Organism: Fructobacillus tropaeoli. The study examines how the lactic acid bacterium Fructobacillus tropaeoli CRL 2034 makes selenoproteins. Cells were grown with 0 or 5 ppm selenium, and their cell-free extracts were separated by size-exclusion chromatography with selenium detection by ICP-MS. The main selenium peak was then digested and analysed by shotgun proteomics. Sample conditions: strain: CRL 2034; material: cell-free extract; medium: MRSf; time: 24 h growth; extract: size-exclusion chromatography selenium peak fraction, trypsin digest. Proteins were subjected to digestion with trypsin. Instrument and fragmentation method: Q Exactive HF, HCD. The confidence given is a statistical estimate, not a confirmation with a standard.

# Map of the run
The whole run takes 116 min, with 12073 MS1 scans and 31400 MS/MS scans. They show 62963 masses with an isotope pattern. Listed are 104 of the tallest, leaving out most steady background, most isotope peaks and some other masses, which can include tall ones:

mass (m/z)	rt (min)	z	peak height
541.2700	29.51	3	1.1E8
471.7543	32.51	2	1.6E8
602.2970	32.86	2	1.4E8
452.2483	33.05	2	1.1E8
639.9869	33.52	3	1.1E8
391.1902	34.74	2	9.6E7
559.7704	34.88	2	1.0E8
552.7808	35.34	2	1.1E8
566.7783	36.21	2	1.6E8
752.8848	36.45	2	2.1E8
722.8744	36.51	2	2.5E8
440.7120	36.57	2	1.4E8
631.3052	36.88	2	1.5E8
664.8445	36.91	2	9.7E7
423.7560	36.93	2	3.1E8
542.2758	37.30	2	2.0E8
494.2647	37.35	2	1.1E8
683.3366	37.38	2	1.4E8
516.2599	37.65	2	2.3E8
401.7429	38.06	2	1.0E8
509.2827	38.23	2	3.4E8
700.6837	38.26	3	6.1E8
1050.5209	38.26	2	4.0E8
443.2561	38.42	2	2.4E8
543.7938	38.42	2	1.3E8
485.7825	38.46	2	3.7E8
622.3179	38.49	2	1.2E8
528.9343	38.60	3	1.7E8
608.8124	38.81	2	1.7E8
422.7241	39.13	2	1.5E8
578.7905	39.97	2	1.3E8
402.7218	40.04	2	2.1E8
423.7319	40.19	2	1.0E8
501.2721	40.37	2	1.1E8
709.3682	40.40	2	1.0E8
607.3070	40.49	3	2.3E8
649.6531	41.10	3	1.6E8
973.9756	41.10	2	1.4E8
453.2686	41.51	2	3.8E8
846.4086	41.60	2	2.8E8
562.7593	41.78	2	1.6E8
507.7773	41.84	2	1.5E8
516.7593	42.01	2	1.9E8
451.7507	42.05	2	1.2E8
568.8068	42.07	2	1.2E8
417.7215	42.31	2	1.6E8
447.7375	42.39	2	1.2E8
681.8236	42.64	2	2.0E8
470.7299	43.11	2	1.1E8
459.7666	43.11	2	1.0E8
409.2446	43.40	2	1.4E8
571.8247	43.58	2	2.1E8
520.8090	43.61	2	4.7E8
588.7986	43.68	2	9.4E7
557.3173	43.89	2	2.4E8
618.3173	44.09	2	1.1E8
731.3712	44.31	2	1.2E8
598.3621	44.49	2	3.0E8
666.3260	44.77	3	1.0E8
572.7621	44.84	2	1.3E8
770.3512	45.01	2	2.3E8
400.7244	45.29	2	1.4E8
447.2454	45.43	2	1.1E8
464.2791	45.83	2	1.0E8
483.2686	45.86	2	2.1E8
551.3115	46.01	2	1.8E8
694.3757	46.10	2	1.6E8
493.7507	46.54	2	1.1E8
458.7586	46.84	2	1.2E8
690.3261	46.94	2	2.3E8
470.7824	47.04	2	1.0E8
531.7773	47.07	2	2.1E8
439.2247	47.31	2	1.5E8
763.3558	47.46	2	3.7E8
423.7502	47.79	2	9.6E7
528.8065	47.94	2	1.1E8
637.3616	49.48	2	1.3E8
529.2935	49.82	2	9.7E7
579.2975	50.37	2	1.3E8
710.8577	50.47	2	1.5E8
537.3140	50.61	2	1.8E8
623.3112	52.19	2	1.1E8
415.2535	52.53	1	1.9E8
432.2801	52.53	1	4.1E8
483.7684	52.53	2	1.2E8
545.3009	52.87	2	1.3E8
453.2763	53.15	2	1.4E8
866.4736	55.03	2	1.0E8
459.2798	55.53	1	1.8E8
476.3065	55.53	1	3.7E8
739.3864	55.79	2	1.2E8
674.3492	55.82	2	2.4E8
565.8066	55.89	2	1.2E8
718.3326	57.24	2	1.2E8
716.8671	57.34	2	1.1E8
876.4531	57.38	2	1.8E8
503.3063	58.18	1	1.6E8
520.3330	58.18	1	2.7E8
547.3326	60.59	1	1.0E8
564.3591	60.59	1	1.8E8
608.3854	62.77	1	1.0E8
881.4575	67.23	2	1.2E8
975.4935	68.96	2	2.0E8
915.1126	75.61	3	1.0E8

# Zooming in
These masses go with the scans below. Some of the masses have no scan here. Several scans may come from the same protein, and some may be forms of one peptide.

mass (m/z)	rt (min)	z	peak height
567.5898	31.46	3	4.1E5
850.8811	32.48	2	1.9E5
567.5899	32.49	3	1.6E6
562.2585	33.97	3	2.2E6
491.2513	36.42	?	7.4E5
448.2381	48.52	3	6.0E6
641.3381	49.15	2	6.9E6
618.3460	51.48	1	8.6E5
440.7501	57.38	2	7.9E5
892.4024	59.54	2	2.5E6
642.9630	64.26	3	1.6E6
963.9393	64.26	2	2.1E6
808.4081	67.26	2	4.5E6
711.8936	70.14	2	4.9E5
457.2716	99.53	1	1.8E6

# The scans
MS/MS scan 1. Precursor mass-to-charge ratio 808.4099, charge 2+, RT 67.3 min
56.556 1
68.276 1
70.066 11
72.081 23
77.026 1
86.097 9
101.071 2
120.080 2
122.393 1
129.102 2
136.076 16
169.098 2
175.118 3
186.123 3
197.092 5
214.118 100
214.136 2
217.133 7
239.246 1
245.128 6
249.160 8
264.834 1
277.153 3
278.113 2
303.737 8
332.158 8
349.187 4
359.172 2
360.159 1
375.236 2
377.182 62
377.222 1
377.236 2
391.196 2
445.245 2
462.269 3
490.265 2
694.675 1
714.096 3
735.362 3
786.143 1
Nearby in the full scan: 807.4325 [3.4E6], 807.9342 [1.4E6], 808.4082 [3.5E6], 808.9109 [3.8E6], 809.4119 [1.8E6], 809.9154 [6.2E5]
First choice: VNYIPFFGSSELSR (90%)
Peak annotations: 70.066 = imm P, 72.081 = imm V, 86.097 = imm L/I, 120.080 = imm F, 136.076 = imm Y, 175.118 = y1, 186.123 = a2, 197.092 = b2-NH3, 214.118 = b2, 217.133 = int PF-CO, 245.128 = int PF, 249.160 = int YI-CO, 277.153 = int YI, 278.113 = int NY, 349.187 = a3, 359.172 = b3-H2O, 375.236 = y3, 377.182 = b3, 391.196 = int NYI, 462.269 = a4, 490.265 = b4, 735.362 = y7

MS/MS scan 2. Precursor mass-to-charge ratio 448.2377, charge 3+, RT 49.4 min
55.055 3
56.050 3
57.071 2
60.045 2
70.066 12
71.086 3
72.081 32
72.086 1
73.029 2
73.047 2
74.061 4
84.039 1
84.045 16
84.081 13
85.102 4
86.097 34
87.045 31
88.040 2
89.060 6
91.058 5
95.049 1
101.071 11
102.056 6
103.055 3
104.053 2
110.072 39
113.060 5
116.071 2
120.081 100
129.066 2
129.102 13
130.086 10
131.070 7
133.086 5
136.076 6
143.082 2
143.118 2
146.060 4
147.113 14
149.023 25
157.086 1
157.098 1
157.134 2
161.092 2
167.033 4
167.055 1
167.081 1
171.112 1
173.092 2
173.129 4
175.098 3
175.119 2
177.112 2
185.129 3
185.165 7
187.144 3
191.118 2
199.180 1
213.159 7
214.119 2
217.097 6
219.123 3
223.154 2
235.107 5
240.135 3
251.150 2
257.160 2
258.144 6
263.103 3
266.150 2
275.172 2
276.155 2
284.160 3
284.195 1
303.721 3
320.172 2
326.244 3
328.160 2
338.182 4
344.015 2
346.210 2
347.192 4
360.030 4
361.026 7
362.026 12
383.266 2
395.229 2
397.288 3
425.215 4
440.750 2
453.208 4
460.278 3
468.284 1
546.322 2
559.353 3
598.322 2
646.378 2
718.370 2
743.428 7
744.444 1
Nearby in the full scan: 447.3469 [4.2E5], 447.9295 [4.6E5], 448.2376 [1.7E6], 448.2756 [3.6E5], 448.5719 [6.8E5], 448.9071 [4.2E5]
First choice: FDSLHPSVLAEK (99%)
Peak annotations: 60.045 = imm S, 70.066 = imm P, 72.081 = imm V, 74.061 = y1^2+, 84.045 = imm E-H2O, 84.081 = imm K-NH3, 86.097 = imm L/I, 88.040 = imm D, 102.056 = imm E, 110.072 = imm H, 120.081 = imm F, 129.102 = y1-H2O, 130.086 = y1-NH3, 147.113 = y1, 157.134 = int LA-CO, 185.129 = int LA, 185.165 = int VL-CO, 213.159 = int VL, 223.154 = int LH-CO, 235.107 = a2, 251.150 = int LH, 258.144 = y2-H2O, 263.103 = b2, 266.150 = int PSV-H2O, 276.155 = y2, 284.160 = int PSV, 284.195 = int VLA, 320.172 = int SLH-H2O, 338.182 = int SLH, 347.192 = y3, 440.750 = y8^2+, 453.208 = int DSLH, 460.278 = y4, 468.284 = int PSVLA, 559.353 = y5, 598.322 = y11^2+, 646.378 = y6, 743.428 = y7

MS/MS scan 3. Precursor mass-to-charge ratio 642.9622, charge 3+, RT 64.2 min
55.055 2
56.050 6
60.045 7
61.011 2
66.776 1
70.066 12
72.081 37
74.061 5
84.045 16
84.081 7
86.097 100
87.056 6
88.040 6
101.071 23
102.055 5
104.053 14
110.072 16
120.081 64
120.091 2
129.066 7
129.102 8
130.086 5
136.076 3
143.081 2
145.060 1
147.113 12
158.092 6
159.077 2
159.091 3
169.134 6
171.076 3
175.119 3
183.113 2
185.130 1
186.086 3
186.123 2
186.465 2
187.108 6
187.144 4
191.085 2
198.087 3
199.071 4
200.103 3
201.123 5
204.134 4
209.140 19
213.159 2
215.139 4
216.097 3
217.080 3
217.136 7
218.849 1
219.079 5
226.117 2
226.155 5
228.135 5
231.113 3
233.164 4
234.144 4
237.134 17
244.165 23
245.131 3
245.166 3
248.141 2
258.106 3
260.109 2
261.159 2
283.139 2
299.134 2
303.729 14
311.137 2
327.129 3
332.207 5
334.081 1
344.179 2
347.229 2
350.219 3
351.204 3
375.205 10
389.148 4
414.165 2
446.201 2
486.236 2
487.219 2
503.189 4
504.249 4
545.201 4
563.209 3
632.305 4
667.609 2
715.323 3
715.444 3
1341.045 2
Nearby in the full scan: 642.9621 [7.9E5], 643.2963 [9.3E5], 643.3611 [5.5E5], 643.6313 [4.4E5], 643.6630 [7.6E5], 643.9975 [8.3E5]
First choice: AGSESMVQFLNMQEMPK (99%)
Peak annotations: 60.045 = imm S, 70.066 = imm P, 72.081 = imm V, 74.061 = y1^2+, 84.045 = imm E-H2O, 84.081 = imm K-NH3, 86.097 = imm L/I, 87.056 = imm N, 101.071 = a2, 102.055 = imm E, 104.053 = imm M, 120.081 = imm F, 129.066 = b2, 129.102 = y1-H2O, 130.086 = y1-NH3, 145.060 = int GS, 147.113 = y1, 191.085 = int SM-CO, 198.087 = b3-H2O, 199.071 = int SE-H2O, 216.097 = b3, 217.080 = int SE, 219.079 = int SM, 226.155 = y2-H2O, 228.135 = int VQ, 233.164 = int FL-CO, 244.165 = y2, 258.106 = int QE, 261.159 = int FL, 327.129 = b4-H2O, 375.205 = y3, 389.148 = int MQE, 414.165 = b5-H2O, 486.236 = y4-H2O, 487.219 = y4-NH3, 503.189 = int NMQE, 504.249 = y4, 545.201 = b6-H2O, 563.209 = b6, 632.305 = y5

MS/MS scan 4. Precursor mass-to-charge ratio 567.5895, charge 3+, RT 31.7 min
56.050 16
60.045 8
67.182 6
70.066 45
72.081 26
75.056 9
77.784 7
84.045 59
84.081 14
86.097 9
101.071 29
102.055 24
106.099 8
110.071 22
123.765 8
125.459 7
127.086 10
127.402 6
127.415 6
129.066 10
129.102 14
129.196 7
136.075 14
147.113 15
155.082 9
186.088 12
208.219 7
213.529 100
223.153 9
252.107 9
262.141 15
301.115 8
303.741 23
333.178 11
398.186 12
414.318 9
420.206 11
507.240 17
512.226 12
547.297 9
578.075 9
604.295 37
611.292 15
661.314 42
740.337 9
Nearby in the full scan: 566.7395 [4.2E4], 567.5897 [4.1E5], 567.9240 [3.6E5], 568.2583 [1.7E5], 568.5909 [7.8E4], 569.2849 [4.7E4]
First choice: M(ox)LHNVEDGQGPSSADK (99%)
Peak annotations: 60.045 = imm S, 70.066 = imm P, 72.081 = imm V, 84.045 = imm E-H2O, 84.081 = imm K-NH3, 86.097 = imm L/I, 101.071 = imm Q, 102.055 = imm E, 110.071 = imm H, 129.102 = y1-H2O, 147.113 = y1, 262.141 = y2, 301.115 = int DGQ, 333.178 = y3, 398.186 = b3, 420.206 = y4, 507.240 = y5, 512.226 = b4, 547.297 = b5-CH4SO, 604.295 = y6, 611.292 = b5, 661.314 = y7, 740.337 = b6

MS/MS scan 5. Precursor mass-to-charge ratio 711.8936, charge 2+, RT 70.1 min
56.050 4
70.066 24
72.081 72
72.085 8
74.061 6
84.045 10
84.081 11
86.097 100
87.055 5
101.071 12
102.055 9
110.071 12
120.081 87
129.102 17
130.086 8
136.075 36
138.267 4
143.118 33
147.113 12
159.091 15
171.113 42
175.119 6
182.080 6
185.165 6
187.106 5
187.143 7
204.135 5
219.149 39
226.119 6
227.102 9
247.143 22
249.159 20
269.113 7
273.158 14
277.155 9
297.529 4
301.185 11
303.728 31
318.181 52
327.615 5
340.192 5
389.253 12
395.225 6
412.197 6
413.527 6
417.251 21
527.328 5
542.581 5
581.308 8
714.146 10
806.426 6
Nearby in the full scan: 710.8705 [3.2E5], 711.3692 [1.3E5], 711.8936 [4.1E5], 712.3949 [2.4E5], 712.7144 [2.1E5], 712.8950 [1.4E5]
First choice: AVFVISPQWFTK (99%)
Peak annotations: 70.066 = imm P, 72.081 = imm V, 74.061 = imm T, 84.045 = imm Q-NH3, 84.081 = imm K-NH3, 86.097 = imm L/I, 101.071 = imm Q, 120.081 = imm F, 129.102 = y1-H2O, 130.086 = y1-NH3, 143.118 = a2, 147.113 = y1, 159.091 = imm W, 171.113 = b2, 219.149 = int VF-CO, 226.119 = int PQ, 247.143 = int VF, 318.181 = b3, 389.253 = a4, 395.225 = y3, 412.197 = int PQW, 417.251 = b4, 581.308 = y4, 806.426 = y6

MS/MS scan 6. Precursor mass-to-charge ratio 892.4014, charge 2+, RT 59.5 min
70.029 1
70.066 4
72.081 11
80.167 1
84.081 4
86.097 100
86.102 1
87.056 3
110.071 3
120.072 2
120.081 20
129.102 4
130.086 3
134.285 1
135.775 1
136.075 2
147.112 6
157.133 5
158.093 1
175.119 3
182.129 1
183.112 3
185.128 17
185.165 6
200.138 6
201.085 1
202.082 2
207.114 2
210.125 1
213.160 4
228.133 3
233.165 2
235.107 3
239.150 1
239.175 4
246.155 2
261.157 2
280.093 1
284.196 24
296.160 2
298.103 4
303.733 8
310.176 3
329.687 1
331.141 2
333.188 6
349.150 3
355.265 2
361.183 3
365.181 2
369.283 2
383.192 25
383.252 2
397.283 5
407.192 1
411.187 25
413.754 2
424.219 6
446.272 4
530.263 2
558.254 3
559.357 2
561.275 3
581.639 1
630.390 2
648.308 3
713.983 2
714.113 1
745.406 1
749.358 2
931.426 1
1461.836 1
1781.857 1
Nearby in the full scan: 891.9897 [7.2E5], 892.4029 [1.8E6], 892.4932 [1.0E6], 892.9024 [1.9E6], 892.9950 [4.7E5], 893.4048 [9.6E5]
First choice: (pyro)-QDALFSNFETSHNYK (99%)
Peak annotations: 84.081 = imm K-NH3, 86.097 = imm L/I, 87.056 = imm N, 110.071 = imm H, 120.081 = imm F, 129.102 = y1-H2O, 130.086 = y1-NH3, 136.075 = imm Y, 147.112 = y1, 202.082 = int SN, 207.114 = int FS-CO, 233.165 = int LF-CO, 235.107 = int FS, 261.157 = int LF, 280.093 = b3-H2O, 298.103 = b3, 310.176 = y2, 331.141 = int FSN-H2O, 349.150 = int FSN, 383.192 = a4, 407.192 = y3-NH3, 411.187 = b4, 424.219 = y3, 530.263 = a5, 558.254 = b5, 561.275 = y4, 648.308 = y5, 749.358 = y6
Probably co-isolated: ALVIVDEGNQNALLSAR [z=2] - 175.119 = y1, 185.128 = b2, 246.155 = y2, 284.196 = b3, 333.188 = y3, 397.283 = b4, 446.272 = y4, 559.357 = y5, 630.390 = y6

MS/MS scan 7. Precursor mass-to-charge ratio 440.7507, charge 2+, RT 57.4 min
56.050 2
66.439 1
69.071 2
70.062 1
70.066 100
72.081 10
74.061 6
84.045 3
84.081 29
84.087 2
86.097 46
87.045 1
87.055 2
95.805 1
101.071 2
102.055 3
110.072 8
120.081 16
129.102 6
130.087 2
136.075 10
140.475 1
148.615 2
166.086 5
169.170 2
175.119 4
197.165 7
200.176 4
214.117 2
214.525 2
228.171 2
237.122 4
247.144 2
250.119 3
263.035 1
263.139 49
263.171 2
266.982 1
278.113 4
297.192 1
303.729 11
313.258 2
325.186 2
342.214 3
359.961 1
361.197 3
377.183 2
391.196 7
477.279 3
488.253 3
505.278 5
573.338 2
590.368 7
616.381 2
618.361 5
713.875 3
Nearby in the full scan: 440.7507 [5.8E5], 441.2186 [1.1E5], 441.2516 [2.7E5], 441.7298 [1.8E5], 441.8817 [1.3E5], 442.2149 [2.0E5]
First choice: KVNYIPF (95%)
Peak annotations: 70.066 = imm P, 72.081 = imm V, 84.081 = imm K-NH3, 86.097 = imm L/I, 87.055 = imm N, 120.081 = imm F, 136.075 = imm Y, 166.086 = y1, 200.176 = a2, 214.117 = int VN, 228.171 = b2, 250.119 = int NY-CO, 263.139 = y2, 278.113 = int NY, 325.186 = b3-NH3, 342.214 = b3, 377.183 = int VNY, 391.196 = int NYI, 477.279 = a4, 488.253 = b4-NH3, 505.278 = b4, 590.368 = a5, 618.361 = b5

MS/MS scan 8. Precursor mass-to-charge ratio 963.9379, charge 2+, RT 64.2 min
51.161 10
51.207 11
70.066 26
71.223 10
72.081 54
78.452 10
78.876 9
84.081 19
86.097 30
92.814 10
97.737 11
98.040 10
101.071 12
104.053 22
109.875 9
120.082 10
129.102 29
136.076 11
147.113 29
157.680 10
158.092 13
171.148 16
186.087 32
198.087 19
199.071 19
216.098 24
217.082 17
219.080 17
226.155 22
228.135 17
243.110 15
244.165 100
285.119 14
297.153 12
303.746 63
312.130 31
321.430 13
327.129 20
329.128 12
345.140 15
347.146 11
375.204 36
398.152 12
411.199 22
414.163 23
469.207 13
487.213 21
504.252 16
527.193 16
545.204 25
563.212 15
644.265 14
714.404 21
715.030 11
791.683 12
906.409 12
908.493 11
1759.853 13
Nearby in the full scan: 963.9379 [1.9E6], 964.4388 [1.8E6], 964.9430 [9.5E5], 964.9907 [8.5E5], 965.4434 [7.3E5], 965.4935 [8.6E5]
The same neutral mass as scan 3, at another charge and at about the same time. Shared peaks include scan 3's b3, b6, y1, y2, y3 and y4.
First choice: AGSESMVQFLNMQEMPK (90%)
Peak annotations: 70.066 = imm P, 72.081 = imm V, 84.081 = imm K-NH3, 86.097 = imm L/I, 101.071 = a2, 104.053 = imm M, 120.082 = imm F, 129.102 = y1-H2O, 147.113 = y1, 198.087 = b3-H2O, 199.071 = int SE-H2O, 216.098 = b3, 217.082 = int SE, 219.080 = int SM, 226.155 = y2-H2O, 228.135 = int VQ, 244.165 = y2, 327.129 = b4-H2O, 345.140 = b4, 375.204 = y3, 414.163 = b5-H2O, 504.252 = y4, 545.204 = b6-H2O, 563.212 = b6, 644.265 = b7-H2O

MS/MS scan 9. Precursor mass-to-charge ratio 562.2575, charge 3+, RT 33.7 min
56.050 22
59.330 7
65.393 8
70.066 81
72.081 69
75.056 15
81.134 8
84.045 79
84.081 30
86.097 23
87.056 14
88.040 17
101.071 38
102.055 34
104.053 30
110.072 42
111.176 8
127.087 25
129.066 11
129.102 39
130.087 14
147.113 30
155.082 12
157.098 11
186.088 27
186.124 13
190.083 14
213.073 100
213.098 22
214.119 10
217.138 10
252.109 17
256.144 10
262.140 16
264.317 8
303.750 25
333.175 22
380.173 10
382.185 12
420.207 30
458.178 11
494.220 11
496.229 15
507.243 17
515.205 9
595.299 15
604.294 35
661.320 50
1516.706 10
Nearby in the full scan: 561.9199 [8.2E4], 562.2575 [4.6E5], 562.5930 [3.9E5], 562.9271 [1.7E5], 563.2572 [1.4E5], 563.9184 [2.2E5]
Compared with scan 4, this peptide measures about 16.00 Da lighter. Shared peaks include that scan's y1, y2, y3, y4, y5, y6 and y7. Moved by the same mass: that scan's b3 to 382.185, b4 to 496.229, b5 to 595.299.
First choice: MLHNVEDGQGPSSADK (99%)
Peak annotations: 70.066 = imm P, 72.081 = imm V, 84.045 = imm E-H2O, 84.081 = imm K-NH3, 86.097 = imm L/I, 87.056 = imm N, 88.040 = imm D, 101.071 = imm Q, 102.055 = imm E, 104.053 = imm M, 110.072 = imm H, 127.087 = int GP-CO, 129.102 = y1-H2O, 130.087 = y1-NH3, 147.113 = y1, 155.082 = int GP, 186.088 = int GQ, 186.124 = int NV-CO, 214.119 = int NV, 217.138 = a2, 252.109 = int HN, 262.140 = y2, 333.175 = y3, 382.185 = b3, 420.207 = y4, 496.229 = b4, 507.243 = y5, 595.299 = b5, 604.294 = y6, 661.320 = y7

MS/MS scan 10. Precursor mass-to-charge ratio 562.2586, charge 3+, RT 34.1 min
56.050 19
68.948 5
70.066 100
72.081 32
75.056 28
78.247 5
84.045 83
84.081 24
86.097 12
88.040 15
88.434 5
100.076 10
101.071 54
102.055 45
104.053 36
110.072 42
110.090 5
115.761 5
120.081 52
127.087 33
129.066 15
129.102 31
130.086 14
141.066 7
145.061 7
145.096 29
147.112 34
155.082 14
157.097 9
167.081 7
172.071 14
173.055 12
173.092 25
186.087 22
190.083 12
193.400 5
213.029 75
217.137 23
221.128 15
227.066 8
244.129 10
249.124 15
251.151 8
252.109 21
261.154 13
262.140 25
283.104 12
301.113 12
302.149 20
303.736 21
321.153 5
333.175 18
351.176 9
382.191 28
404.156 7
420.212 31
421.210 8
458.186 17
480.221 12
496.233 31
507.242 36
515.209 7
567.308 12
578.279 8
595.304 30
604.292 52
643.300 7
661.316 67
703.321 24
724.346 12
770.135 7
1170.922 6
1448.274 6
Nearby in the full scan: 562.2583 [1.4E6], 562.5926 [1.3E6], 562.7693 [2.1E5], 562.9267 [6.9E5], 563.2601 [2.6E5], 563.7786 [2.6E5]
The same precursor as scan 9 and at about the same time. Recurring here: scan 9's b5, y1, y2, y3, y4, y5, y6 and y7.
First choice: MLHNVEDGQGPSSADK (99%)
Peak annotations: 70.066 = imm P, 72.081 = imm V, 84.045 = imm E-H2O, 84.081 = imm K-NH3, 86.097 = imm L/I, 88.040 = imm D, 101.071 = imm Q, 102.055 = imm E, 104.053 = imm M, 110.072 = imm H, 127.087 = int GP-CO, 129.102 = y1-H2O, 130.086 = y1-NH3, 145.061 = int DG-CO, 147.112 = y1, 155.082 = int GP, 173.055 = int DG, 186.087 = int GQ, 217.137 = a2, 244.129 = y2-H2O, 251.151 = int LH, 252.109 = int HN, 262.140 = y2, 301.113 = int DGQ, 333.175 = y3, 351.176 = int HNV, 382.191 = b3, 420.212 = y4, 458.186 = int NVED, 480.221 = int HNVE, 496.233 = b4, 507.242 = y5, 567.308 = a5, 578.279 = b5-NH3, 595.304 = b5, 604.292 = y6, 643.300 = y7-H2O, 661.316 = y7, 703.321 = b14-H2O^2+, 724.346 = b6

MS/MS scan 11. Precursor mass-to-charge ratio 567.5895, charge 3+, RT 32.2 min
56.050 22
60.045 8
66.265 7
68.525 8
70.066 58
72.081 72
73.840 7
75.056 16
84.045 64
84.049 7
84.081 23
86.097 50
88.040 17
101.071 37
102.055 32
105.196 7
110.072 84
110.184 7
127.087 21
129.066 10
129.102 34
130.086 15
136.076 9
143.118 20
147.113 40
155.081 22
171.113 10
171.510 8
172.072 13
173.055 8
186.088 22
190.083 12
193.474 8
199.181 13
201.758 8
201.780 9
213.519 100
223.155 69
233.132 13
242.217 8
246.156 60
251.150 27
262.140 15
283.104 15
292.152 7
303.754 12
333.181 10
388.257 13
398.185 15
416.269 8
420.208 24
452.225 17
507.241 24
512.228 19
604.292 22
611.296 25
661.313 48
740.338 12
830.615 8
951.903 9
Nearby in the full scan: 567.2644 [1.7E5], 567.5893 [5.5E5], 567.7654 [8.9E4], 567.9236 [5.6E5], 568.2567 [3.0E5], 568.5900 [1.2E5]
The same precursor as scan 4 and at about the same time. Recurring here: scan 4's b5, b6, y1, y2, y4, y5, y6 and y7.
First choice: M(ox)LHNVEDGQGPSSADK (99%)
Peak annotations: 60.045 = imm S, 70.066 = imm P, 72.081 = imm V, 84.045 = imm E-H2O, 84.081 = imm K-NH3, 86.097 = imm L/I, 88.040 = imm D, 101.071 = imm Q, 102.055 = imm E, 110.072 = imm H, 129.102 = y1-H2O, 130.086 = y1-NH3, 147.113 = y1, 233.132 = a2, 262.140 = y2, 398.185 = b3, 420.208 = y4, 507.241 = y5, 512.228 = b4, 604.292 = y6, 611.296 = b5, 661.313 = y7, 740.338 = b6

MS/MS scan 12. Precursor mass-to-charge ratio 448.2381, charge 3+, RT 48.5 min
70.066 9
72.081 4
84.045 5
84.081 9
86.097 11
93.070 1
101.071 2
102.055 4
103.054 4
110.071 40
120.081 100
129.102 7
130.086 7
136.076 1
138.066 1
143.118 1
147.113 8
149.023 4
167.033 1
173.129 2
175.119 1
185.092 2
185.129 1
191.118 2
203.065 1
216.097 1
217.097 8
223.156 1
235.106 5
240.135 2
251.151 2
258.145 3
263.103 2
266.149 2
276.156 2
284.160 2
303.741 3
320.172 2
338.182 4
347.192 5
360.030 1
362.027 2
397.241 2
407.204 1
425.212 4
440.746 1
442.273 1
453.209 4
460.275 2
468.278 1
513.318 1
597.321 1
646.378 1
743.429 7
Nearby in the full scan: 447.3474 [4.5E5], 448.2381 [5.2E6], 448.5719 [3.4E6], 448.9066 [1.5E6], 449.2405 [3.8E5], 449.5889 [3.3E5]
Same precursor as scan 2. The peaks in common include that scan's b2, y1, y2, y3, y4, y6, y7 and y8^2+.
First choice: FDSLHPSVLAEK (99%)
Peak annotations: 70.066 = imm P, 72.081 = imm V, 84.045 = imm E-H2O, 84.081 = imm K-NH3, 86.097 = imm L/I, 102.055 = imm E, 110.071 = imm H, 120.081 = imm F, 129.102 = y1-H2O, 130.086 = y1-NH3, 147.113 = y1, 185.092 = int PS, 185.129 = int LA, 203.065 = int DS, 223.156 = int LH-CO, 235.106 = a2, 251.151 = int LH, 258.145 = y2-H2O, 263.103 = b2, 266.149 = int PSV-H2O, 276.156 = y2, 284.160 = int PSV, 320.172 = int SLH-H2O, 338.182 = int SLH, 347.192 = y3, 397.241 = int PSVL, 440.746 = y8^2+, 453.209 = int DSLH, 460.275 = y4, 468.278 = int PSVLA, 597.321 = int PSVLAE, 646.378 = y6, 743.429 = y7

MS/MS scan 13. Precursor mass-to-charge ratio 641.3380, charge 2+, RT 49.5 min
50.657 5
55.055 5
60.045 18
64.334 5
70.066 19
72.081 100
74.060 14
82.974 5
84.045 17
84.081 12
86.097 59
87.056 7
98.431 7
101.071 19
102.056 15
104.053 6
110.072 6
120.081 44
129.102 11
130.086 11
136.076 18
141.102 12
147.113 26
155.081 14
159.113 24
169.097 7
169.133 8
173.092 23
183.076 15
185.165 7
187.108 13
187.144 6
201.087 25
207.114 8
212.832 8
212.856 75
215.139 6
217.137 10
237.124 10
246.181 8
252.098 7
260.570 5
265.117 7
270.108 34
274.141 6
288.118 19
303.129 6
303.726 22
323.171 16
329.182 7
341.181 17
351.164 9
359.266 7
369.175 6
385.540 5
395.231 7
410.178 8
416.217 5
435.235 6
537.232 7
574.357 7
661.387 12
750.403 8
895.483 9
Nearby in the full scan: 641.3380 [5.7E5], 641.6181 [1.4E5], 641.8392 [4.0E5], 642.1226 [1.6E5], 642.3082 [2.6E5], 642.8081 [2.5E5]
First choice: EASVSFSSQIVK (99%)
Peak annotations: 60.045 = imm S, 72.081 = imm V, 84.045 = imm E-H2O, 84.081 = imm K-NH3, 86.097 = imm L/I, 101.071 = imm Q, 102.056 = a1, 120.081 = imm F, 129.102 = y1-H2O, 130.086 = y1-NH3, 147.113 = y1, 159.113 = int SV-CO, 169.097 = int SV-H2O, 173.092 = a2, 183.076 = b2-H2O, 187.108 = int SV, 201.087 = b2, 246.181 = y2, 270.108 = b3-H2O, 274.141 = int SVS, 288.118 = b3, 303.129 = int SSQ, 329.182 = int SQI, 359.266 = y3, 369.175 = b4-H2O, 416.217 = int SSQI, 574.357 = y5, 661.387 = y6, 895.483 = y8

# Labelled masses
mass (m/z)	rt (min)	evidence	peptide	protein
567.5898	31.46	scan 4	M(ox)LHNVEDGQGPSSADK	Protein DltD (A0ABN9YRA3)
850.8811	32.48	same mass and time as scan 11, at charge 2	M(ox)LHNVEDGQGPSSADK	Protein DltD (A0ABN9YRA3)
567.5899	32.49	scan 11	M(ox)LHNVEDGQGPSSADK	Protein DltD (A0ABN9YRA3)
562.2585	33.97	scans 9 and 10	MLHNVEDGQGPSSADK	Protein DltD (A0ABN9YRA3)
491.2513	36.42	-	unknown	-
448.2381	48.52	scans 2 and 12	FDSLHPSVLAEK	Protein DltD (A0ABN9YRA3)
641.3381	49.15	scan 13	EASVSFSSQIVK	Protein DltD (A0ABN9YRA3)
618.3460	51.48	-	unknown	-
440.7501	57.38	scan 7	KVNYIPF	Protein DltD (A0ABN9YRA3)
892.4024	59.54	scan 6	(pyro)-QDALFSNFETSHNYK	Protein DltD (A0ABN9YRA3)
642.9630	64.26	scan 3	AGSESMVQFLNMQEMPK	Protein DltD (A0ABN9YRA3)
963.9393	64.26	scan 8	AGSESMVQFLNMQEMPK	Protein DltD (A0ABN9YRA3)
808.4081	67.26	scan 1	VNYIPFFGSSELSR	Protein DltD (A0ABN9YRA3)
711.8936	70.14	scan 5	AVFVISPQWFTK	Protein DltD (A0ABN9YRA3)
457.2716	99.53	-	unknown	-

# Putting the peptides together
- Scans 1, 2, 3, 4, 5, 6, 7, 8, 9, 10, 11, 12 and 13: 8 peptides of Protein DltD (R53137_KAKDMLNK_00773, A0ABN9YRA3). These scans cover residues 41-52, 65-91, 104-120, 127-138, 190-205 and 218-232 of its 428 residues.